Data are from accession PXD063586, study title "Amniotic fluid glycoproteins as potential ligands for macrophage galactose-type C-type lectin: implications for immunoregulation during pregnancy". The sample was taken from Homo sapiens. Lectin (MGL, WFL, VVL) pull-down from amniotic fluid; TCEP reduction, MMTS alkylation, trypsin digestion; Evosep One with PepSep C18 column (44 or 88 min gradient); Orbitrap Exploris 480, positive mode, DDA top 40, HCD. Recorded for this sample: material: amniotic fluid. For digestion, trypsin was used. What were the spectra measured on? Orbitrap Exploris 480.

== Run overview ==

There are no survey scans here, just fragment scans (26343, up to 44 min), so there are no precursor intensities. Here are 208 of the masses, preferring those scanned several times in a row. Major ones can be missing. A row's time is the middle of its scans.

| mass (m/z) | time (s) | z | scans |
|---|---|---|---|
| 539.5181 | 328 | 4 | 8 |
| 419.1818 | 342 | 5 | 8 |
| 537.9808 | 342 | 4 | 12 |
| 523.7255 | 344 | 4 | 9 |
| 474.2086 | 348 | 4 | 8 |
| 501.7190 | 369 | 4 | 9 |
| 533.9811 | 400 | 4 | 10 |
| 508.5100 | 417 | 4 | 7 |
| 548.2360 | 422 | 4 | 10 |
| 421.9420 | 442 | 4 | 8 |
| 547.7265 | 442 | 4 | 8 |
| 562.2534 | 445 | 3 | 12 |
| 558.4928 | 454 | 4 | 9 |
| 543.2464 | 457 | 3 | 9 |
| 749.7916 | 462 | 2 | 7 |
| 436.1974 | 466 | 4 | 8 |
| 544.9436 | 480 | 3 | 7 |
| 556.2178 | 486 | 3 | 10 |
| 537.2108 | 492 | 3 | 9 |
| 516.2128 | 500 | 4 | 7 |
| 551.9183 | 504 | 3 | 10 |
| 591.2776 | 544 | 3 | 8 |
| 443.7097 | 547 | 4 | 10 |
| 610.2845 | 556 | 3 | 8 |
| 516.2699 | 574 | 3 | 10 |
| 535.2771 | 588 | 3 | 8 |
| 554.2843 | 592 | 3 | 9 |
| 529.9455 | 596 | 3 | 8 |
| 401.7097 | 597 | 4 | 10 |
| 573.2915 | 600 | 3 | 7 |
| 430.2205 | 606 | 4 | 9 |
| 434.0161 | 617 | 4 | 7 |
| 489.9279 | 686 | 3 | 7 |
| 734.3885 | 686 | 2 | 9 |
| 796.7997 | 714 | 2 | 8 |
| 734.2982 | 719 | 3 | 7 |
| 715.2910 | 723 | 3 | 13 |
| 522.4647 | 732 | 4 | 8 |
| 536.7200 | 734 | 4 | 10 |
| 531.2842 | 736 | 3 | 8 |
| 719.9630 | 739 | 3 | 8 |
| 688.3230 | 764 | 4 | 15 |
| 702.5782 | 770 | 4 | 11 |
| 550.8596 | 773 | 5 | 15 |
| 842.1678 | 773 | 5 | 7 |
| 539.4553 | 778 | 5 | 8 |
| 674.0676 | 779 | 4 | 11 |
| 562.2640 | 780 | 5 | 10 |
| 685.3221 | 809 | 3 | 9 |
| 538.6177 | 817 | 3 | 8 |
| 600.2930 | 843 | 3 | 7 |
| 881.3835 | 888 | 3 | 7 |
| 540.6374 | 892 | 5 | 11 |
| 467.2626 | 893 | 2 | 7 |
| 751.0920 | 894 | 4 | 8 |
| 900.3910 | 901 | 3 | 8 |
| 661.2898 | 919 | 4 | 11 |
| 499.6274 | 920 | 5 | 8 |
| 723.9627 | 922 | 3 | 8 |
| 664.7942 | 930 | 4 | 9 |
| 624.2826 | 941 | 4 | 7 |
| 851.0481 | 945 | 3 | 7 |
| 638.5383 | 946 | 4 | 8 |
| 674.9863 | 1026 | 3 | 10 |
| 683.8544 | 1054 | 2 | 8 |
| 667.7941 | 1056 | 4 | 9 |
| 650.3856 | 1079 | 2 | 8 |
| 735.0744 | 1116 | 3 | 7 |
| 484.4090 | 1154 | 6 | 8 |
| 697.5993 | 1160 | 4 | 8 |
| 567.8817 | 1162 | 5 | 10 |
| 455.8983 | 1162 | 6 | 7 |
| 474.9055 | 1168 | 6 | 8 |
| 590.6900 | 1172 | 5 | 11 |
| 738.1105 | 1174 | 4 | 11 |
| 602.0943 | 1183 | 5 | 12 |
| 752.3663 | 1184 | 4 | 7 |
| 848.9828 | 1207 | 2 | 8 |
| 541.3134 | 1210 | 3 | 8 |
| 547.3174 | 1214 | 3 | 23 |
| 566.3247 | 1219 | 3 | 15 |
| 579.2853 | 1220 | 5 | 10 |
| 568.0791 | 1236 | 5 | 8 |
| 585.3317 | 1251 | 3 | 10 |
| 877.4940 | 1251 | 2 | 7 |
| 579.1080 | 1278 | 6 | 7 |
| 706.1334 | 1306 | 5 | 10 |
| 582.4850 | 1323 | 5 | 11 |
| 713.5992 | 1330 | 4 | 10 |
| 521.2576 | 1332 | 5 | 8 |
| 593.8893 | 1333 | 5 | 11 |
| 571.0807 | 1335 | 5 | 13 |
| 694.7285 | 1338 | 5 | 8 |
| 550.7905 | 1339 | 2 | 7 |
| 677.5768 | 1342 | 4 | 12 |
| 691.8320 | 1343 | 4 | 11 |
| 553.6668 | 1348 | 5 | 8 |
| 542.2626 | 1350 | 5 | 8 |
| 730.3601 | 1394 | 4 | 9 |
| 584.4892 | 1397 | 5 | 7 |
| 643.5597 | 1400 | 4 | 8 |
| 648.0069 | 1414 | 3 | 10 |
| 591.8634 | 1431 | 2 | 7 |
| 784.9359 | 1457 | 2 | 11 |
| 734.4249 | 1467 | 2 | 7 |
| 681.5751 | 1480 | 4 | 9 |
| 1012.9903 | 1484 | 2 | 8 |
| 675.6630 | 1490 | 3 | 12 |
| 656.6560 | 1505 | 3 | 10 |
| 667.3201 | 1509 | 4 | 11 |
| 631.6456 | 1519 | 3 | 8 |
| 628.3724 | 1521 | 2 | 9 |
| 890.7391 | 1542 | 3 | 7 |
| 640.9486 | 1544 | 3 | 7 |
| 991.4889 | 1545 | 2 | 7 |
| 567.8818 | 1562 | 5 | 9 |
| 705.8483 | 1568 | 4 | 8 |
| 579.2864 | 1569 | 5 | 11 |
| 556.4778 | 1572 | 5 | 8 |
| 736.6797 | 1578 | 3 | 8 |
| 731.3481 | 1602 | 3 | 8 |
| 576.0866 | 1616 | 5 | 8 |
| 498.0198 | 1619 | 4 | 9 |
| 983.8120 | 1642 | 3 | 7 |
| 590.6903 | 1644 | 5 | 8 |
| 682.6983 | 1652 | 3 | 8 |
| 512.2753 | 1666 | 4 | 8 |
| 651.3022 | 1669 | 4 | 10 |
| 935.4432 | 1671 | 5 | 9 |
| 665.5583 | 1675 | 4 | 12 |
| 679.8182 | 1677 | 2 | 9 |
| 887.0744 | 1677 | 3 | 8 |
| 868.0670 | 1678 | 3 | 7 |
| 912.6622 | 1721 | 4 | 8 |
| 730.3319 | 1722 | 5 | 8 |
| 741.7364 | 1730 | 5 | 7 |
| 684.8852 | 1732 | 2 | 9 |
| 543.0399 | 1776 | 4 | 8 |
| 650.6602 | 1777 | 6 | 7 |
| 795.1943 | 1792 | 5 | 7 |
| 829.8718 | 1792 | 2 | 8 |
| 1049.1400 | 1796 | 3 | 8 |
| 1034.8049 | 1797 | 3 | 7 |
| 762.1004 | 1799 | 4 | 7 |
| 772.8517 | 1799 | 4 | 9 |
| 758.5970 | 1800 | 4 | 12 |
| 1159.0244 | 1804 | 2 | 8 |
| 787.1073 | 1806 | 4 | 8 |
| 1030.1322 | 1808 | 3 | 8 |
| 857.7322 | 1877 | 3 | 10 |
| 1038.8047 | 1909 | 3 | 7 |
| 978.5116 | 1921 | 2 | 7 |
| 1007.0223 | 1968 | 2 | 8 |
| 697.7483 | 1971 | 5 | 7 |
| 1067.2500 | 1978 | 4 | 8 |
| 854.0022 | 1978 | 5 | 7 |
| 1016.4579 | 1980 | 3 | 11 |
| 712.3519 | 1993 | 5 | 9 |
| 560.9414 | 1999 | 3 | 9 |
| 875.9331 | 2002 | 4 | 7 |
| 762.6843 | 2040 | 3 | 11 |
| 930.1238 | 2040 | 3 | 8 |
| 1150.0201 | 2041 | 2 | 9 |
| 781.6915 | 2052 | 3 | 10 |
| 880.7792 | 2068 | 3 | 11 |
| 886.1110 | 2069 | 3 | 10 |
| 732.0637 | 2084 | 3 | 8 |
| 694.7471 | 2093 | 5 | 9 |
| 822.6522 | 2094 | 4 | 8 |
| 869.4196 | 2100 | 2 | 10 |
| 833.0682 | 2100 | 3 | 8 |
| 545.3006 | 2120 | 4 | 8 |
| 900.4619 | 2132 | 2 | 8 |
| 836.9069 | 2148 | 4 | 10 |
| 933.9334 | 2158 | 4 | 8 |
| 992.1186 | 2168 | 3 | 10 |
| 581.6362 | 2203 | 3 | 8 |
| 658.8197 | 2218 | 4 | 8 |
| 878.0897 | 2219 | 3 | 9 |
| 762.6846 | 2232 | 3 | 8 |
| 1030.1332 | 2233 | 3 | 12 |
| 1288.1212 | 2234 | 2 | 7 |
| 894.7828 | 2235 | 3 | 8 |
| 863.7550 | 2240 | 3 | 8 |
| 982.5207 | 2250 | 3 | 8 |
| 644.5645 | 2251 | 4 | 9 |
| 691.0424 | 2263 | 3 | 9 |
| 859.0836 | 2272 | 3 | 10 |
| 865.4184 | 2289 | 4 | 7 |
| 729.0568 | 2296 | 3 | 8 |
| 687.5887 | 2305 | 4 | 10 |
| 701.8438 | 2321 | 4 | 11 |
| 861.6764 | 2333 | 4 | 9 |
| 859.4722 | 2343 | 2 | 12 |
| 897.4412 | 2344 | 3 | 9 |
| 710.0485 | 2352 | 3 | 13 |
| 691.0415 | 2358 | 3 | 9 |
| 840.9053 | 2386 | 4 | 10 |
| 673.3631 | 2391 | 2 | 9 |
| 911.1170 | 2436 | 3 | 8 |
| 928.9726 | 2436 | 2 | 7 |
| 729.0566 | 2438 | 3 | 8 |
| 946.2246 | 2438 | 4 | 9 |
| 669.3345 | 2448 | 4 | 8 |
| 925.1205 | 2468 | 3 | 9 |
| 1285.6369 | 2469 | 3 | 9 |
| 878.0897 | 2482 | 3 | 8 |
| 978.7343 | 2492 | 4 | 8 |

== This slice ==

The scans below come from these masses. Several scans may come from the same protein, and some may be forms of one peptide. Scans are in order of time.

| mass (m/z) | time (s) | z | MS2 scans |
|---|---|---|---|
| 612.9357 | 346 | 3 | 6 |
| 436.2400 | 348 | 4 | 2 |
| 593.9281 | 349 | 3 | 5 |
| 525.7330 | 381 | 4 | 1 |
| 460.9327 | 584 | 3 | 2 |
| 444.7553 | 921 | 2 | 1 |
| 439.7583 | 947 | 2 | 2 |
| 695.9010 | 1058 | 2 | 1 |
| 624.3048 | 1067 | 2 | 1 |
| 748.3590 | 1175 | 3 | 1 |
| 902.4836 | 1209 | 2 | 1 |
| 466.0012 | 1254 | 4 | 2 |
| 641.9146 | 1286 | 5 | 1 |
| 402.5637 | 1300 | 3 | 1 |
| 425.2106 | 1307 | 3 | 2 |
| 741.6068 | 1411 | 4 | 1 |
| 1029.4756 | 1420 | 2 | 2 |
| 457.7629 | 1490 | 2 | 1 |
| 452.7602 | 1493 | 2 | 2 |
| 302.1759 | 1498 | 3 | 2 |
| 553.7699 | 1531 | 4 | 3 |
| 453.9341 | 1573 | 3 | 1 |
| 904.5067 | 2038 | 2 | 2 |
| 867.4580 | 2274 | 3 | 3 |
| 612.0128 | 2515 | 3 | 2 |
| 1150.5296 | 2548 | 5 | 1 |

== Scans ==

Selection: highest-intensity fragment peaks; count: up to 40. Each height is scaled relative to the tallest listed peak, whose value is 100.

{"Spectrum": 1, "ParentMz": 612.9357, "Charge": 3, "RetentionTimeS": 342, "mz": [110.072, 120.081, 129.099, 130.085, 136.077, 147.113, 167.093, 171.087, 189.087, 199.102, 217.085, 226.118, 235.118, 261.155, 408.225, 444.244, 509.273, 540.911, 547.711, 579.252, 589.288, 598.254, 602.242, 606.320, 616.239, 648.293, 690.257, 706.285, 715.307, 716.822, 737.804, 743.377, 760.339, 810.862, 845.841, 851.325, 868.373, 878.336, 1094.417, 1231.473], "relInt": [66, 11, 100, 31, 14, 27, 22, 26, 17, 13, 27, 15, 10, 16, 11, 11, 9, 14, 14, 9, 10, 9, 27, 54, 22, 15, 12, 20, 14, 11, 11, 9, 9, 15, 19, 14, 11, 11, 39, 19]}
Candidates:
1. TDTSHH[+57.0215]DQDHPTFNK: 55%
2. TDTSHHD[+57.0215]QDHPTFNK: 10%
Assignments (best match):
110.072  Imm-H
120.081  Imm-F
130.085  y1-NH3
147.113  y1
189.087  a2
217.085  b2
235.118  HP internal
261.155  y2
408.225  y3
509.273  y4
540.911  y13(3+)
547.711  b9(2+)
579.252  y14(3+)
606.320  y5
616.239  b10(2+)
648.293  y10(2+)
706.285  b12-H2O(2+)
716.822  y11(2+)
743.377  y6
760.339  y12(2+)
810.862  y13(2+)
845.841  b14(2+)
851.325  b7
868.373  y14(2+)
1094.417  b9
1231.473  b10

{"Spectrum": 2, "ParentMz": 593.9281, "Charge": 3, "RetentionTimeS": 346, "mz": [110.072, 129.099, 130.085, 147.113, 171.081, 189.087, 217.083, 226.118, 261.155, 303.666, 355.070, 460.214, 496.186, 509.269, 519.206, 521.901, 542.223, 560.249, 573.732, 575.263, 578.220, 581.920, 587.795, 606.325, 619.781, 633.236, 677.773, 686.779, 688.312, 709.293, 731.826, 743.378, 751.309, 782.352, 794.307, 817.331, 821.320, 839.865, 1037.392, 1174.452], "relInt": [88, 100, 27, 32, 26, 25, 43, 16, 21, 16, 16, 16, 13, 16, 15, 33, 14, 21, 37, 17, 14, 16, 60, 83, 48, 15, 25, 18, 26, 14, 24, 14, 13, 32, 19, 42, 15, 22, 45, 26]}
Candidates:
1. TDTSHHDQDHPTFNK: 99%
Assignments:
110.072  Imm-H
130.085  y1-NH3
147.113  y1
189.087  a2
217.083  b2
261.155  y2
303.666  y5(2+)
509.269  y4
521.901  y13(3+)
542.223  b5
560.249  y14(3+)
606.325  y5
619.781  y10(2+)
677.773  b12-H2O(2+)
686.779  b12(2+)
688.312  y11(2+)
731.826  y12(2+)
743.378  y6
751.309  b13-H2O(2+)
782.352  y13(2+)
794.307  b7
817.331  b14(2+)
839.865  y14(2+)
1037.392  b9
1174.452  b10

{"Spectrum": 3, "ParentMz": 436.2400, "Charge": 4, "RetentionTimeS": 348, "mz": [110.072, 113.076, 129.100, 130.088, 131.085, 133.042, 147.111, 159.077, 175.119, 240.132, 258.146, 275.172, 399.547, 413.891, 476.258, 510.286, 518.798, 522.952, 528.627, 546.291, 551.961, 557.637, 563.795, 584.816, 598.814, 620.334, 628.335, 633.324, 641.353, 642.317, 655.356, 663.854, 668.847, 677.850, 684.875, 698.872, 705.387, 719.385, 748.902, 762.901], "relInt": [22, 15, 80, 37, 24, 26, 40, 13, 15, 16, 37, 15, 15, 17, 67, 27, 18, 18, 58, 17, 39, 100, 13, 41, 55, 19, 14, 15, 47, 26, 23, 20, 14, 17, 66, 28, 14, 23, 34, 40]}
Candidates:
1. GVPLNYAEALKYFQK via the M+1 peak: 25%
Assignments:
129.100  a2
130.088  y1-NH3
147.111  y1
258.146  y2-NH3
275.172  y2

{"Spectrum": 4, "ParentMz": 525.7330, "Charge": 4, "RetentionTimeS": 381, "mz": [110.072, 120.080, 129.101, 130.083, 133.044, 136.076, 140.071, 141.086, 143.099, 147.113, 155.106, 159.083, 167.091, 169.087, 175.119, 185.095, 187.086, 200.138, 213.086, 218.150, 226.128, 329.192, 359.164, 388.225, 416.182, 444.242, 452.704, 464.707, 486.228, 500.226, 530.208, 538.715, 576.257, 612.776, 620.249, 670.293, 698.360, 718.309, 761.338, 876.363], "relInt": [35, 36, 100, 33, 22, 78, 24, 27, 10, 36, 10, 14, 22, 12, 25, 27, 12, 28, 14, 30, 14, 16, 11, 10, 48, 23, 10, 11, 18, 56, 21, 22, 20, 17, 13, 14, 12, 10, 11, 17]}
Candidates:
1. RREC[+57.0215]DNPAPQN[+0.9840]GGASC[+57.0215]PGR: 99%
Assignments:
133.044  Imm-C(cam)
175.119  y1
329.192  y3
416.182  b6(2+)
464.707  b7(2+)
500.226  b8(2+)
576.257  y5
612.776  b10(2+)
670.293  b11(2+)
718.309  b13-H2O(2+)
761.338  y8
876.363  y9

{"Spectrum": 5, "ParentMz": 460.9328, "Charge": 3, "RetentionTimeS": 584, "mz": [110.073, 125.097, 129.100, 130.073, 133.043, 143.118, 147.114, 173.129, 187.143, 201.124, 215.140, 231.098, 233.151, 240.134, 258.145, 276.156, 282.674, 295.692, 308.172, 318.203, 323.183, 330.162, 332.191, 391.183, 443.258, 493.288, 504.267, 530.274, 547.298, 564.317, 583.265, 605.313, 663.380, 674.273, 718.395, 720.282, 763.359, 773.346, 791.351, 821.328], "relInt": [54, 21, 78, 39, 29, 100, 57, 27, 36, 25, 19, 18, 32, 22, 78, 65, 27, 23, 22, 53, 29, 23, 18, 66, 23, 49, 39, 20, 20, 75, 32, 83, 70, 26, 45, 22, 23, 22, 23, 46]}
Candidates:
1. AVHK[+57.0215]AVLTIDEK: 55%
2. [+57.0215]-AVHKAVLTIDEK: 10%
3. AVH[+57.0215]KAVLTIDEK: 5%
Assignments (best match):
110.073  Imm-H
143.118  a2
147.114  y1
187.143  LT-CO internal
215.140  LT internal
258.145  y2-H2O
276.156  y2
308.172  b3
323.183  HK[+57.0215] internal
391.183  y3
493.288  b4
504.267  y4
547.298  b5-NH3
605.313  y5
718.395  y6

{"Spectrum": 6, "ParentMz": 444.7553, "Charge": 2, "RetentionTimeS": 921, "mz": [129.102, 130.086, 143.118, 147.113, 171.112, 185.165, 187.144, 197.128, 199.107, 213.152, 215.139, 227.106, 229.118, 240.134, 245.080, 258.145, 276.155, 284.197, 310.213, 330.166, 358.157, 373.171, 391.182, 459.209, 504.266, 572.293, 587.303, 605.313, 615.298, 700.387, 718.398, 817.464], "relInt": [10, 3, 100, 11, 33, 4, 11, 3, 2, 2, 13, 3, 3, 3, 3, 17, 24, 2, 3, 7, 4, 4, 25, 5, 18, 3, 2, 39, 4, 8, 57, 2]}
Candidates:
1. AVLTIDEK: 99%
Assignments:
129.102  y1-H2O
130.086  y1-NH3
143.118  a2
147.113  y1
171.112  b2
187.144  LT-CO internal
197.128  LT-H2O internal
215.139  LT internal
229.118  ID internal
258.145  y2-H2O
276.155  y2
284.197  b3
330.166  TID internal
373.171  y3-H2O
391.182  y3
459.209  TIDE internal
504.266  y4
587.303  y5-H2O
605.313  y5
700.387  y6-H2O
718.398  y6
817.464  y7

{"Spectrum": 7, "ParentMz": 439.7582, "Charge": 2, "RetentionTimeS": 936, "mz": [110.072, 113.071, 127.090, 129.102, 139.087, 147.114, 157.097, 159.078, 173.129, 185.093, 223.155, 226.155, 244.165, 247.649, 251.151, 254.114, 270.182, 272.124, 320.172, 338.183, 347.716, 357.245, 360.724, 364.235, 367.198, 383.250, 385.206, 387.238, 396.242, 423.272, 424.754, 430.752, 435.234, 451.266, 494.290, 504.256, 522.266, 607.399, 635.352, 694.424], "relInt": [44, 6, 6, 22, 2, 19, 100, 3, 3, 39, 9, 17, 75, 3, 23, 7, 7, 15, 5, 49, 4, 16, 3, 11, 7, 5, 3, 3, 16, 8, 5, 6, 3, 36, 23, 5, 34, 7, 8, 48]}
Candidates:
1. [+26.0157]-SASLHLPK: 40%
Assignments:
110.072  Imm-H
129.102  y1-H2O
147.114  y1
157.097  a2
159.078  AS internal
185.093  b2
223.155  LH-CO internal
226.155  y2-H2O
244.165  y2
251.151  LH internal
254.114  b3-H2O
272.124  b3
320.172  SLH-H2O internal
338.183  SLH internal
347.716  y6(2+)
357.245  y3
364.235  LHL internal
367.198  b4-H2O
385.206  b4
430.752  precursor-H2O(2+)
451.266  SLHL internal
504.256  b5-H2O
522.266  b5
607.399  y5
635.352  b6
694.424  y6

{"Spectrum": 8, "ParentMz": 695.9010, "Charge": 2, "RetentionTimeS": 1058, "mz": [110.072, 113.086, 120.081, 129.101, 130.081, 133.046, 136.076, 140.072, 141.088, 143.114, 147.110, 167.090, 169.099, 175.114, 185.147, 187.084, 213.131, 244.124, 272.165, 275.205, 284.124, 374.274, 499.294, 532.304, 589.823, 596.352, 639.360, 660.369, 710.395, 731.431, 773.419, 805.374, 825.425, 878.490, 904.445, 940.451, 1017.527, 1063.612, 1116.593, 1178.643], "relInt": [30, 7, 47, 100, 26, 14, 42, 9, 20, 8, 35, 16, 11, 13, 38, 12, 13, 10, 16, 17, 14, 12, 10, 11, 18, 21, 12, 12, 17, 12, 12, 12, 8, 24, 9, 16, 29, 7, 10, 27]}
Candidates:
1. LVDK[+57.0215]FLEDVKK: 90%
Assignments:
120.081  Imm-F
129.101  y1-H2O
275.205  y2
374.274  y3
532.304  y8(2+)
589.823  y9(2+)
639.360  y10(2+)
660.369  b5
731.431  y6
878.490  y7
1017.527  b8
1063.612  y8
1116.593  b9
1178.643  y9

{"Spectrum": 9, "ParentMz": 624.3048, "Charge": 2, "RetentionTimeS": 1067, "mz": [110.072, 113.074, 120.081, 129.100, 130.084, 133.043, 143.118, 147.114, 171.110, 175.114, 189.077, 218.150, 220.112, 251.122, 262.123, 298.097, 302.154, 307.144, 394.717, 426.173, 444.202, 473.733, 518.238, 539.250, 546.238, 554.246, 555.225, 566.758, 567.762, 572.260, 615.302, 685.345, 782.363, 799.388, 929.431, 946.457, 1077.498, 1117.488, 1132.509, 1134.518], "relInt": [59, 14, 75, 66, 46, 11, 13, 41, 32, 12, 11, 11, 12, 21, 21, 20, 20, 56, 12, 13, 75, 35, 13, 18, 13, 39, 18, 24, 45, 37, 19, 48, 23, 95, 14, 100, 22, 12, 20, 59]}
Candidates:
1. LGMFNIQHC[+57.0215]K: 99%
Assignments:
110.072  Imm-H
120.081  Imm-F
130.084  y1-NH3
133.043  Imm-C(cam)
143.118  a2
147.114  y1
171.110  b2
298.097  HC[+57.0215] internal
302.154  b3
307.144  y2
444.202  y3
473.733  y7(2+)
539.250  y8(2+)
546.238  b5-NH3
567.762  y9(2+)
572.260  y4
615.302  precursor-H2O(2+)
685.345  y5
782.363  y6-NH3
799.388  y6
929.431  y7-NH3
946.457  y7
1077.498  y8
1117.488  y9-NH3
1134.518  y9

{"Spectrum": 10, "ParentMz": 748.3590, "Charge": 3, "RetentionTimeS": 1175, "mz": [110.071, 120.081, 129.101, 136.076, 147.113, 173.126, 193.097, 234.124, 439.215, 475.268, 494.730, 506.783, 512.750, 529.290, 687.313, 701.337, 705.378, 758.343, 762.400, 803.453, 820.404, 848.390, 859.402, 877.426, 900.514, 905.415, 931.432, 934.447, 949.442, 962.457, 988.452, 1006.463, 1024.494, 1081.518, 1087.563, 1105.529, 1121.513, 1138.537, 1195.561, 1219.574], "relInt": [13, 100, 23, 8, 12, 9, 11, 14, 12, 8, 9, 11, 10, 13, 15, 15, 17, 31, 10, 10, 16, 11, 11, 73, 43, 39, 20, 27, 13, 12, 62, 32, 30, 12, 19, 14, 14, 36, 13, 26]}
Candidates:
1. LYH[+57.0215]SEAFTVNFGDTEEAKK: 45%
2. [+57.0215]-LYHSEAFTVNFGDTEEAKK: 20%
3. LYHSE[+57.0215]AFTVNFGDTEEAKK: 10%
Assignments (best match):
110.071  Imm-H
120.081  Imm-F
129.101  y1-H2O
136.076  Imm-Y
147.113  y1
439.215  y8(2+)
494.730  b8-H2O(2+)
512.750  y9(2+)
687.313  b5
705.378  y6
758.343  b6
820.404  y7
877.426  y8
905.415  b7
988.452  b8-H2O
1006.463  b8
1024.494  y9
1105.529  b9
1121.513  y10-NH3
1138.537  y10
1219.574  b10

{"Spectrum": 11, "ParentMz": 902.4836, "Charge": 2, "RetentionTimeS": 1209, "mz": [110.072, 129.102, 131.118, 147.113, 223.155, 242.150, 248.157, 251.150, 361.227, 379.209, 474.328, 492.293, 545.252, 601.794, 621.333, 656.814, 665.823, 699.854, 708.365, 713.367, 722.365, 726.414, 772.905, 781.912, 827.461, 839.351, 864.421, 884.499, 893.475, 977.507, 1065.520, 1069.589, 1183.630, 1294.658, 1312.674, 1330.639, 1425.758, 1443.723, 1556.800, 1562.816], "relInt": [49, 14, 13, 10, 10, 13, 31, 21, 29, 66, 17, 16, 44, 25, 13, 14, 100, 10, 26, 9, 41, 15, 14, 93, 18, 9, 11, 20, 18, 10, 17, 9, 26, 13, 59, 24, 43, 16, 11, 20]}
Candidates:
1. LQHLENELTHDIITK: 99%
Assignments:
110.072  Imm-H
129.102  y1-H2O
147.113  y1
223.155  HL-CO internal
242.150  b2
251.150  HL internal
379.209  b3
474.328  y4
492.293  b4
621.333  b5
656.814  b11-H2O(2+)
665.823  b11(2+)
722.365  b12(2+)
726.414  y6
772.905  y13-H2O(2+)
781.912  y13(2+)
827.461  y7
864.421  b7
893.475  precursor-H2O(2+)
977.507  b8
1069.589  y9
1183.630  y10
1294.658  y11-H2O
1312.674  y11
1330.639  b11
1425.758  y12
1443.723  b12
1556.800  b13
1562.816  y13

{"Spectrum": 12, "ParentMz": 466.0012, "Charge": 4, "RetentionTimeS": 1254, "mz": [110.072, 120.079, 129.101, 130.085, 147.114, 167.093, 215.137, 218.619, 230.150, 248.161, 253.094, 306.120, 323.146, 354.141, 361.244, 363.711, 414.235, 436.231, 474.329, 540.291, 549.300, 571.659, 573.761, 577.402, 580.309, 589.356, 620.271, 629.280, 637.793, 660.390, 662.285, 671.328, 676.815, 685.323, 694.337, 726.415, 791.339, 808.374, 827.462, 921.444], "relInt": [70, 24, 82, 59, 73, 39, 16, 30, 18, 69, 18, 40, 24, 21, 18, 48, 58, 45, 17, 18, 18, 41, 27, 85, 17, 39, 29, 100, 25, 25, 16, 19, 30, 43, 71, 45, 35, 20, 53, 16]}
Candidates:
1. [+57.0215]-LQHLENELTHDIITK: 50%
2. LQH[+57.0215]LENELTHDIITK: 25%
Assignments (best match):
110.072  Imm-H
129.101  y1-H2O
130.085  y1-NH3
147.114  y1
215.137  LT internal
218.619  b3(2+)
230.150  y2-H2O
248.161  y2
253.094  HD internal
354.141  THD internal
361.244  y3
363.711  y6(2+)
414.235  y7(2+)
436.231  b3
474.329  y4
589.356  y5
685.323  b11-H2O(2+)
694.337  b11(2+)
726.415  y6
827.462  y7
921.444  b7

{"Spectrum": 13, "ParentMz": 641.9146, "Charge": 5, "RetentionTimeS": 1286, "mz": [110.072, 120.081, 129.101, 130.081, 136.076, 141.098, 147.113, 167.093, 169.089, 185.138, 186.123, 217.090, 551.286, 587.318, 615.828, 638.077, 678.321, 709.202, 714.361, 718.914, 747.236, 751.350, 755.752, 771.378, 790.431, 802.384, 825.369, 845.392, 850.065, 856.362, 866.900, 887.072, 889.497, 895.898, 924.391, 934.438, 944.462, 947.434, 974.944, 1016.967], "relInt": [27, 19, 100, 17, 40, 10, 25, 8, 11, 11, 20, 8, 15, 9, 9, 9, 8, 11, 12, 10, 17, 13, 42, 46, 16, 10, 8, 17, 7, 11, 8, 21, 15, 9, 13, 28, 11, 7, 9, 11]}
Candidates:
1. GKWERPFEVKDTEEE[+57.0215]DFHVDQVTTVK: 10%
2. GKWERPFEVKDTEE[+57.0215]EDFHVDQVTTVK: 10%
3. GKWERPFEVKDTEEED[+57.0215]FHVDQVTTVK: 5%
4. GKWERPFEVKDTEEEDFH[+57.0215]VDQVTTVK: 5%
Assignments (best match):
110.072  Imm-H
120.081  Imm-F
129.101  y1-H2O
147.113  y1
186.123  b2
587.318  y10(2+)
790.431  y7
802.384  y13(2+)
866.900  y14(2+)
887.072  b21(3+)
889.497  y8
974.944  y16(2+)
1016.967  b16(2+)

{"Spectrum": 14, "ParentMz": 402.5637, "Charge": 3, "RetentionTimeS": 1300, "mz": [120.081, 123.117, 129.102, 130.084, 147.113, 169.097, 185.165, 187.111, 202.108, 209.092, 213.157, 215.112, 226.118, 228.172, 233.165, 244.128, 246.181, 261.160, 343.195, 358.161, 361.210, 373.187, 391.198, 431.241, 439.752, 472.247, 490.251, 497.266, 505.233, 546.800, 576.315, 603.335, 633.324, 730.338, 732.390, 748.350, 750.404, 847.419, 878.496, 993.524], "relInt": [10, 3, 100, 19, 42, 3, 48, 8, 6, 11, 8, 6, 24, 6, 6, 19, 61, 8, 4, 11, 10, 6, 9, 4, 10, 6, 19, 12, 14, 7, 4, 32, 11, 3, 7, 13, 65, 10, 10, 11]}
Against scan 8, the neutral mass is about 185.12 Da lighter. Shifted by that mass, divided by the ion's charge: scan 8's y8 to 878.496 (y7 here), y8(2+) to 439.752 (y7(2+) here), y9 to 993.524 (y8 here), y9(2+) to 497.266 (y8(2+) here), y10(2+) to 546.800 (y9(2+) here).
Candidates:
1. LVDKFLEDVK: 99%
Assignments:
120.081  Imm-F
129.102  y1-H2O
147.113  y1
185.165  a2
213.157  b2
228.172  y2-H2O
233.165  FL-CO internal
244.128  DK internal
246.181  y2
261.160  FL internal
343.195  y3-H2O
358.161  LED internal
361.210  y3
391.198  DKF internal
431.241  y7-NH3(2+)
439.752  y7(2+)
490.251  y4
497.266  y8(2+)
505.233  FLED internal
546.800  y9(2+)
603.335  y5
732.390  y6-H2O
750.404  y6
878.496  y7
993.524  y8

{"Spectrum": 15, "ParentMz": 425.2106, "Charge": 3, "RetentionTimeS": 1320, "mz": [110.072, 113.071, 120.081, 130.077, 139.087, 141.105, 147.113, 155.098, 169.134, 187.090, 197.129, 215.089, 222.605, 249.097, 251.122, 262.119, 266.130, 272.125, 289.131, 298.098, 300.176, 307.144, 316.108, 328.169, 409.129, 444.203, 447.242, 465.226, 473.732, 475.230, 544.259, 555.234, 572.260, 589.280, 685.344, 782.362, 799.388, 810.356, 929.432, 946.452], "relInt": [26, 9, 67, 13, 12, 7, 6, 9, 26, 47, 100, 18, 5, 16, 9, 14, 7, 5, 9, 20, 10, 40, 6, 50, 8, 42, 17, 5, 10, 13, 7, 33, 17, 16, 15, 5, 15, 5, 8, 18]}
Against scan 9, the neutral mass is about 26.01 Da heavier. Shared peaks include scan 9's y1, y2, y3, y4, y5, y6, y7 and y7(2+). Shifted by that mass: that scan's b2 to 197.129, b3 to 328.169.
Candidates:
1. [+26.0157]-LGMFNIQHC[+57.0215]K: 90%
Assignments:
110.072  Imm-H
120.081  Imm-F
147.113  y1
169.134  a2
197.129  b2
222.605  y3(2+)
262.119  FN internal
289.131  y2-H2O
298.098  HC[+57.0215] internal
300.176  a3
307.144  y2
328.169  b3
444.203  y3
473.732  y7(2+)
555.234  y4-NH3
572.260  y4
589.280  b5
685.344  y5
782.362  y6-NH3
799.388  y6
929.432  y7-NH3
946.452  y7

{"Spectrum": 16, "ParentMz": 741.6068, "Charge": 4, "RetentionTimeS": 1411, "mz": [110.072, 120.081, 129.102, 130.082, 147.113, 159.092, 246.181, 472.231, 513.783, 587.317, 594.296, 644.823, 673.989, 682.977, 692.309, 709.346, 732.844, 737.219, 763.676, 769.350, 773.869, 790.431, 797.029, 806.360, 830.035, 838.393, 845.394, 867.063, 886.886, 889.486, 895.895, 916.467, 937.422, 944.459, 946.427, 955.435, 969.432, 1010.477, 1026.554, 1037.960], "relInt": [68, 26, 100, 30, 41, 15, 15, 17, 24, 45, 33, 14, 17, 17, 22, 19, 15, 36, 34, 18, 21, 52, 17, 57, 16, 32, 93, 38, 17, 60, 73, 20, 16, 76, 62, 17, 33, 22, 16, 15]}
Candidates:
1. WERPFEVKDTEEEDFHVDQVTTVK: 99%
Assignments:
110.072  Imm-H
120.081  Imm-F
129.102  y1-H2O
147.113  y1
159.092  Imm-W
246.181  y2
472.231  b3
513.783  y9(2+)
587.317  y10(2+)
594.296  b9(2+)
644.823  b10(2+)
673.989  y17(3+)
692.309  b16(3+)
709.346  b11(2+)
763.676  b18(3+)
773.869  b12(2+)
790.431  y7
806.360  b19(3+)
845.394  b6
886.886  b14-H2O(2+)
895.895  b14(2+)
916.467  a7
937.422  y16-H2O(2+)
944.459  b7
946.427  y16(2+)
969.432  b15(2+)
1010.477  y17(2+)
1026.554  y9
1037.960  b16(2+)

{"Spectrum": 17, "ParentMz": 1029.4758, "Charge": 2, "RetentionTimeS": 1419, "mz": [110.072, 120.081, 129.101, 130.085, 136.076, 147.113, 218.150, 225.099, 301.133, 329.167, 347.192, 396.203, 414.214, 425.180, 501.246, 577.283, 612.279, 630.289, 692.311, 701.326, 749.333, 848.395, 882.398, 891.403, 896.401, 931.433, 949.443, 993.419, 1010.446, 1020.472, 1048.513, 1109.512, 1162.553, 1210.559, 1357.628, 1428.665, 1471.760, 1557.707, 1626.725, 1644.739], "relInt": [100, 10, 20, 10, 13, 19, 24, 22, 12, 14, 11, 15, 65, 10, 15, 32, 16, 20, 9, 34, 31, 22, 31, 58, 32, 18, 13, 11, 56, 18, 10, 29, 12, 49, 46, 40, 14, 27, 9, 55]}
Candidates:
1. LYHSEAFTVNFGDTEEAK: 99%
Assignments:
110.072  Imm-H
120.081  Imm-F
129.101  y1-H2O
130.085  y1-NH3
136.076  Imm-Y
147.113  y1
218.150  y2
225.099  HS internal
301.133  YH internal
347.192  y3
396.203  b3-H2O
414.214  b3
425.180  HSEA internal
501.246  b4
577.283  y5
612.279  b5-H2O
630.289  b5
692.311  y6
701.326  b6
749.333  y7
848.395  b7
882.398  y16-H2O(2+)
891.403  y16(2+)
896.401  y8
931.433  b8-H2O
949.443  b8
993.419  y9-NH3
1010.446  y9
1020.472  precursor-H2O(2+)
1048.513  b9
1109.512  y10
1162.553  b10
1210.559  y11
1357.628  y12
1428.665  y13
1557.707  y14
1626.725  y15-H2O
1644.739  y15

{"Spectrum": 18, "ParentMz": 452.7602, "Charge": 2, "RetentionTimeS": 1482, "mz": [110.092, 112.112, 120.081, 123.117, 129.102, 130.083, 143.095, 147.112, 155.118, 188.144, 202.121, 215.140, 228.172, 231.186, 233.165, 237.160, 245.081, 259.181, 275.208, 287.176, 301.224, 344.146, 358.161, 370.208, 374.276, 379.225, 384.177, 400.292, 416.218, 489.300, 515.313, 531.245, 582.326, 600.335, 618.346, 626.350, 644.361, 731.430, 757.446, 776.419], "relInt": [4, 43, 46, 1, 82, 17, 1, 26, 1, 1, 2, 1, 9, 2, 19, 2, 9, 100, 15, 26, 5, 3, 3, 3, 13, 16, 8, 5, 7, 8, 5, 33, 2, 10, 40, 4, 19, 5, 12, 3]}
Against scan 8, the neutral mass is about 486.28 Da lighter. Shared peaks include that scan's y2, y3 and y6. Moved by the same mass: scan 8's b8 to 531.245 (b4 here).
Candidates:
1. [+26.0157]-FLEDVKK: 70%
Assignments:
120.081  Imm-F
129.102  y1-H2O
147.112  y1
228.172  VK internal
259.181  a2
275.208  y2
287.176  b2
344.146  EDV internal
358.161  LED internal
374.276  y3
416.218  b3
489.300  y4
531.245  b4
600.335  y5-H2O
618.346  y5
731.430  y6

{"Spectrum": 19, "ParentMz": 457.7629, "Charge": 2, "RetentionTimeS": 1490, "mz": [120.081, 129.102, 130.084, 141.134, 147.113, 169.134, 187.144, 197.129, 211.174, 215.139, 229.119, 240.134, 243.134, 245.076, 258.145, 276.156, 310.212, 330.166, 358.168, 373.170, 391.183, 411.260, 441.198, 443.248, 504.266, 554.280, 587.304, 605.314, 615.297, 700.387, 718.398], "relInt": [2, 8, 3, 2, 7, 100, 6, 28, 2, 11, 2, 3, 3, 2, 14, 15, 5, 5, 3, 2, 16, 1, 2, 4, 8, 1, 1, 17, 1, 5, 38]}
Against scan 6, the neutral mass is about 26.02 Da heavier. Recurring here: that scan's y1, y2, y3, y4, y5 and y6. Shifted by that mass: scan 6's b2 to 197.129, b3 to 310.212.
Candidates:
1. [+26.0157]-AVLTIDEK: 85%
Assignments:
129.102  y1-H2O
130.084  y1-NH3
147.113  y1
169.134  a2
187.144  LT-CO internal
197.129  b2
215.139  LT internal
229.119  ID internal
245.076  DE internal
258.145  y2-H2O
276.156  y2
310.212  b3
330.166  TID internal
373.170  y3-H2O
391.183  y3
411.260  b4
443.248  LTID internal
504.266  y4
587.304  y5-H2O
605.314  y5
700.387  y6-H2O
718.398  y6

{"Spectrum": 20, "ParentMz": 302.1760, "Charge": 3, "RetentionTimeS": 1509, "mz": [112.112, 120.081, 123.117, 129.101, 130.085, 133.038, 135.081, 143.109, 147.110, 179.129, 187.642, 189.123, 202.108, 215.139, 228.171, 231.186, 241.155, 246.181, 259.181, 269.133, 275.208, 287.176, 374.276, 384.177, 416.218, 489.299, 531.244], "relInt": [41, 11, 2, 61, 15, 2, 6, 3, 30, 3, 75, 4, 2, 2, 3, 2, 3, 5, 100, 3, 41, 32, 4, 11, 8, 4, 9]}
Compared with scan 8, this peptide measures about 486.28 Da lighter. Shared peaks include scan 8's y2 and y3. Shifted by that mass: that scan's b8 to 531.244 (b4 here).
Candidates:
1. [+26.0157]-FLEDVKK: 90%
Assignments:
120.081  Imm-F
129.101  y1-H2O
130.085  y1-NH3
179.129  y3-NH3(2+)
187.642  y3(2+)
228.171  VK internal
259.181  a2
275.208  y2
287.176  b2
374.276  y3
416.218  b3
489.299  y4
531.244  b4

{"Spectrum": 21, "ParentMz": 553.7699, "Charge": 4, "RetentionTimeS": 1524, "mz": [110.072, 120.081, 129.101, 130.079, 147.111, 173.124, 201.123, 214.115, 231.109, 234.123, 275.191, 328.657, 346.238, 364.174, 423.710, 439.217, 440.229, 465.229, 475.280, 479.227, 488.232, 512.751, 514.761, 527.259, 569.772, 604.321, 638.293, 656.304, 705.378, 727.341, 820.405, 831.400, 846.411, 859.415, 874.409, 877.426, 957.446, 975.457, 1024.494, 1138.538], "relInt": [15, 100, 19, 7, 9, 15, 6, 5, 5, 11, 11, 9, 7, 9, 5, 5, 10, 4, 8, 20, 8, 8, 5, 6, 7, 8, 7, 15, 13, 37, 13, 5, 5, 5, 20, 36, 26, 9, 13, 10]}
Candidates:
1. [+26.0157]-LYHSEAFTVNFGDTEEAKK: 85%
Assignments:
110.072  Imm-H
120.081  Imm-F
129.101  y1-H2O
147.111  y1
201.123  TV internal
328.657  b5(2+)
364.174  b6(2+)
439.217  y8(2+)
440.229  b3
479.227  b8-H2O(2+)
488.232  b8(2+)
512.751  y9(2+)
527.259  b4
569.772  y10(2+)
638.293  b5-H2O
656.304  b5
705.378  y6
727.341  b6
820.405  y7
846.411  a7
859.415  y8-H2O
874.409  b7
877.426  y8
957.446  b8-H2O
975.457  b8
1024.494  y9
1138.538  y10

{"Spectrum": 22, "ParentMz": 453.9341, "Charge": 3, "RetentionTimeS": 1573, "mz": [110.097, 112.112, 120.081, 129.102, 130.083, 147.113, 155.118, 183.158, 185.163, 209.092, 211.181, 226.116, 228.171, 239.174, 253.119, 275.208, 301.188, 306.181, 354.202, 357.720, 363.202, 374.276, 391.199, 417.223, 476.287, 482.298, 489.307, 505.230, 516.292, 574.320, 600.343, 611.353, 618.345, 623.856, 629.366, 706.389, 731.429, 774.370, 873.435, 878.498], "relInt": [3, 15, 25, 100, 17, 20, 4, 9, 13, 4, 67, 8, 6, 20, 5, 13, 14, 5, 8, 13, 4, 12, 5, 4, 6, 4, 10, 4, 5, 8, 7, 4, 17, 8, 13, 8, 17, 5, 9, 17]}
Against scan 8, the neutral mass is about 31.01 Da lighter. Shared peaks include scan 8's y2, y3, y6 and y7. Shifted by that mass: that scan's b5 to 629.366.
Candidates:
1. [+26.0157]-LVDKFLEDVKK: 80%
Assignments:
112.112  a1
120.081  Imm-F
129.102  y1-H2O
147.113  y1
211.181  a2
228.171  VK internal
239.174  b2
275.208  y2
306.181  b5-H2O(2+)
354.202  b3
374.276  y3
391.199  DKF internal
482.298  b4
489.307  y4
505.230  FLED internal
611.353  b5-H2O
618.345  y5
629.366  b5
731.429  y6
878.498  y7

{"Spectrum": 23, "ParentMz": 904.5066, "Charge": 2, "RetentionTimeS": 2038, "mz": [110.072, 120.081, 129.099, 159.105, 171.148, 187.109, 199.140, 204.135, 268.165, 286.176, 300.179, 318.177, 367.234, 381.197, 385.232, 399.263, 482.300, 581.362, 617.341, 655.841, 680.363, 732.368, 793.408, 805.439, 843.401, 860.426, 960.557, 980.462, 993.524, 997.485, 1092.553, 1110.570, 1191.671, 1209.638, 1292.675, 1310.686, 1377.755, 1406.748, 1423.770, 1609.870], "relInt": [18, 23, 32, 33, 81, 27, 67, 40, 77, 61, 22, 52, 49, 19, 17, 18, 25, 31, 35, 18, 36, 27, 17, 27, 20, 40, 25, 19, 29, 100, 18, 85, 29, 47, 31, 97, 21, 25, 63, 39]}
Candidates:
1. VVSVLTVLHQDWLNGK: 99%
Assignments:
110.072  Imm-H
171.148  a2
187.109  y2-NH3
204.135  y2
268.165  b3-H2O
286.176  b3
318.177  y3
367.234  b4-H2O
399.263  VSVL internal
581.362  b6-H2O
617.341  y5
655.841  y11(2+)
732.368  y6
805.439  y14(2+)
843.401  y7-NH3
860.426  y7
980.462  y8-NH3
997.485  y8
1092.553  y9-H2O
1110.570  y9
1191.671  b11
1209.638  y10
1292.675  y11-H2O
1310.686  y11
1377.755  b12
1406.748  y12-NH3
1423.770  y12
1609.870  y14

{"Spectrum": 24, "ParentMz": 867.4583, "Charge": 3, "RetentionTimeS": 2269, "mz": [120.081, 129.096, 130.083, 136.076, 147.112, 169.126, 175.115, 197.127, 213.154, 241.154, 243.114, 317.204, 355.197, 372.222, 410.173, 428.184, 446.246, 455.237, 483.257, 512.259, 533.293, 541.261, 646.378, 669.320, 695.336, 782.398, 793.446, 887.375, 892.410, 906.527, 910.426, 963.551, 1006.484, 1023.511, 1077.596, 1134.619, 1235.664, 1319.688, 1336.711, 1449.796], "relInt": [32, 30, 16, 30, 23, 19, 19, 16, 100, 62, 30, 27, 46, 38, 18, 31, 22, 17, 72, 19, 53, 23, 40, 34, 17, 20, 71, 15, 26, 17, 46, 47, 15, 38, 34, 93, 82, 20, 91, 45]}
Candidates:
1. [+26.0157]-TLNQPDSQLQLTTGNGLFLSEGLK: 80%
Assignments:
120.081  Imm-F
147.112  y1
241.154  b2
355.197  b3
483.257  b4
533.293  y5
541.261  PDSQL internal
646.378  y6
669.320  PDSQLQ internal
695.336  b6
793.446  y7
892.410  b8-H2O
906.527  y8
910.426  b8
963.551  y9
1006.484  b9-NH3
1023.511  b9
1077.596  y10
1134.619  y11
1235.664  y12
1319.688  y13-NH3
1336.711  y13
1449.796  y14

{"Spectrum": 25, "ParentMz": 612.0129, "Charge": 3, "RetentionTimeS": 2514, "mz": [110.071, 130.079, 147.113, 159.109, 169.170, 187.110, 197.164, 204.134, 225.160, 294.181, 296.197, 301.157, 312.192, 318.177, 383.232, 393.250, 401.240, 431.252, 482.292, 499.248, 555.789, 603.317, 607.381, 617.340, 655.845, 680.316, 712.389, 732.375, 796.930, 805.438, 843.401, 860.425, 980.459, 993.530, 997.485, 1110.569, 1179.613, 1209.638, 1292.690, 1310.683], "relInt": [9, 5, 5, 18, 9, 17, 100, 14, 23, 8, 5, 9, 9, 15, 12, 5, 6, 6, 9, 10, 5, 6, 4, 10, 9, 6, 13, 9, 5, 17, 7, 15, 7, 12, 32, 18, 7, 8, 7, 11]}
Compared with scan 23, the neutral mass is about 26.02 Da heavier. Recurring here: that scan's y5, y7, y8, y9, y10, y11, y11(2+) and y14(2+). Shifted by that mass: scan 23's b3 to 312.192.
Candidates:
1. [+26.0157]-VVSVLTVLHQDWLNGK: 80%
Assignments:
110.071  Imm-H
147.113  y1
187.110  y2-NH3
197.164  a2
204.134  y2
225.160  b2
294.181  b3-H2O
312.192  b3
318.177  y3
393.250  b4-H2O
401.240  SVLT internal
499.248  y8(2+)
555.789  y9(2+)
607.381  b6-H2O
617.340  y5
655.845  y11(2+)
712.389  y12(2+)
796.930  y14-NH3(2+)
805.438  y14(2+)
843.401  y7-NH3
860.425  y7
980.459  y8-NH3
997.485  y8
1110.569  y9
1209.638  y10
1310.683  y11

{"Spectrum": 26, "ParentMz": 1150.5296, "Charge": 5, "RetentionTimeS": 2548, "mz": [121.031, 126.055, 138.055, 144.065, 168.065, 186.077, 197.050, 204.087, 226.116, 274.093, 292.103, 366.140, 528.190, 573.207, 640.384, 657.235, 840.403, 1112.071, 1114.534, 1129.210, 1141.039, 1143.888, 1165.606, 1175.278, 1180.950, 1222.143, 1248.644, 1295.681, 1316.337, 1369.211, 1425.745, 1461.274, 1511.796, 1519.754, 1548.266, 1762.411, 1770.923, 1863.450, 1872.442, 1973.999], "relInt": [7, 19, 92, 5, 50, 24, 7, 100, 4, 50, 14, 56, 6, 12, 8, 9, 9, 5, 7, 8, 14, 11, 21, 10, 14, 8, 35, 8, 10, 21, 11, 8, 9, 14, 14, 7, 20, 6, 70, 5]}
Candidates:
1. YLGNATAIFFLPDEGKLQHLENELTHDIITK carrying about 2206 Da of N-glycan of unsettled composition, taking the precursor as the M+2 isotope peak: 90%
Assignments:
138.055  HexNAc fragment
144.065  HexNAc fragment
168.065  HexNAc-2H2O
186.077  HexNAc-H2O
204.087  HexNAc
274.093  NeuAc-H2O
292.103  NeuAc
366.140  HexHexNAc
528.190  Hex2HexNAc
657.235  HexHexNAcNeuAc
1165.606  y20(2+)
1180.950  Y0(3+)
1222.143  y21(2+)
1248.644  Y1(3+)
1295.681  y22(2+)
1316.337  Y2(3+)
1369.211  y23(2+)
1425.745  y12
1461.274  y25(2+)
1511.796  y26(2+)
1770.923  Y0(2+)
1973.999  Y2(2+)

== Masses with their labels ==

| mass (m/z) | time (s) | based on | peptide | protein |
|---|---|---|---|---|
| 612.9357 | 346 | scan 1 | TDTSHH[+57.0215]DQDHPTFNK (uncertain) | SERPINA1, if the peptide is right |
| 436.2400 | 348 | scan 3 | GVPLNYAEALKYFQK via the M+1 peak (only a guess) | - |
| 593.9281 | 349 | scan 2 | TDTSHHDQDHPTFNK | SERPINA1 |
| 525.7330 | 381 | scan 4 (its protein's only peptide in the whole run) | RREC[+57.0215]DNPAPQN[+0.9840]GGASC[+57.0215]PGR | C8A (rests on one peptide) |
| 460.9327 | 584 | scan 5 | AVHK[+57.0215]AVLTIDEK (uncertain) | SERPINA1, if the peptide is right |
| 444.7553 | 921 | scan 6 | AVLTIDEK | SERPINA1 (or a close relative) |
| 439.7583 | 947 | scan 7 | [+26.0157]-SASLHLPK (only a guess) | SERPINA1, if the peptide is right |
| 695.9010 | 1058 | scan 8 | LVDK[+57.0215]FLEDVKK | SERPINA1 |
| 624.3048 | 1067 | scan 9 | LGMFNIQHC[+57.0215]K | SERPINA1 |
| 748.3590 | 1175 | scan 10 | LYH[+57.0215]SEAFTVNFGDTEEAKK (only a guess) | SERPINA1, if the peptide is right |
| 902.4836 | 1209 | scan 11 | LQHLENELTHDIITK | SERPINA1 |
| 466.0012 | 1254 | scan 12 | [+57.0215]-LQHLENELTHDIITK (only a guess) | SERPINA1, if the peptide is right |
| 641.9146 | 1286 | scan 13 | GKWERPFEVKDTEEE[+57.0215]DFHVDQVTTVK (only a guess) | SERPINA1, if the peptide is right |
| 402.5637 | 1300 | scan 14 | LVDKFLEDVK | SERPINA1 |
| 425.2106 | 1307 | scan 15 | [+26.0157]-LGMFNIQHC[+57.0215]K | SERPINA1 |
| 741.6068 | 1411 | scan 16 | WERPFEVKDTEEEDFHVDQVTTVK | SERPINA1 |
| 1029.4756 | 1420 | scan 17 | LYHSEAFTVNFGDTEEAK | SERPINA1 |
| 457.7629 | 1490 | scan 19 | [+26.0157]-AVLTIDEK | SERPINA1 (or a close relative) |
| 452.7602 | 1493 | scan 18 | [+26.0157]-FLEDVKK (uncertain) | SERPINA1, if the peptide is right |
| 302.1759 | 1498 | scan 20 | [+26.0157]-FLEDVKK | SERPINA1 |
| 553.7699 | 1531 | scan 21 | [+26.0157]-LYHSEAFTVNFGDTEEAKK | SERPINA1 |
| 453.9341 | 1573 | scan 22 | [+26.0157]-LVDKFLEDVKK (uncertain) | SERPINA1, if the peptide is right |
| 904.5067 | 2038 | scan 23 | VVSVLTVLHQDWLNGK | Immunoglobulin gamma-1 heavy chain (P0DOX5) (or a close relative) |
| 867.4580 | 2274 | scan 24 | [+26.0157]-TLNQPDSQLQLTTGNGLFLSEGLK (uncertain) | SERPINA1, if the peptide is right |
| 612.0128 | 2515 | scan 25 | [+26.0157]-VVSVLTVLHQDWLNGK (uncertain) | Immunoglobulin gamma-1 heavy chain (P0DOX5) (or a close relative), if the peptide is right |
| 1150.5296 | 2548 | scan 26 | YLGNATAIFFLPDEGKLQHLENELTHDIITK plus an N-glycan near 2206 Da; its composition is open, taking the precursor as the M+2 isotope peak | SERPINA1 |

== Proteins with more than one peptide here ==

- Scans 2, 6, 8, 9, 11, 14, 15, 16, 17, 19, 20, 21 and 26: 11 peptides of Alpha-1-antitrypsin (SERPINA1, P01009). These scans cover residues 35-49, 150-179, 218-241, 248-257, 268-298 and 360-367 of its 418 residues. 1 of the peptides could also come from a close relative. Scans 1, 5, 7, 10, 12, 13, 18, 22 and 24 may belong here too.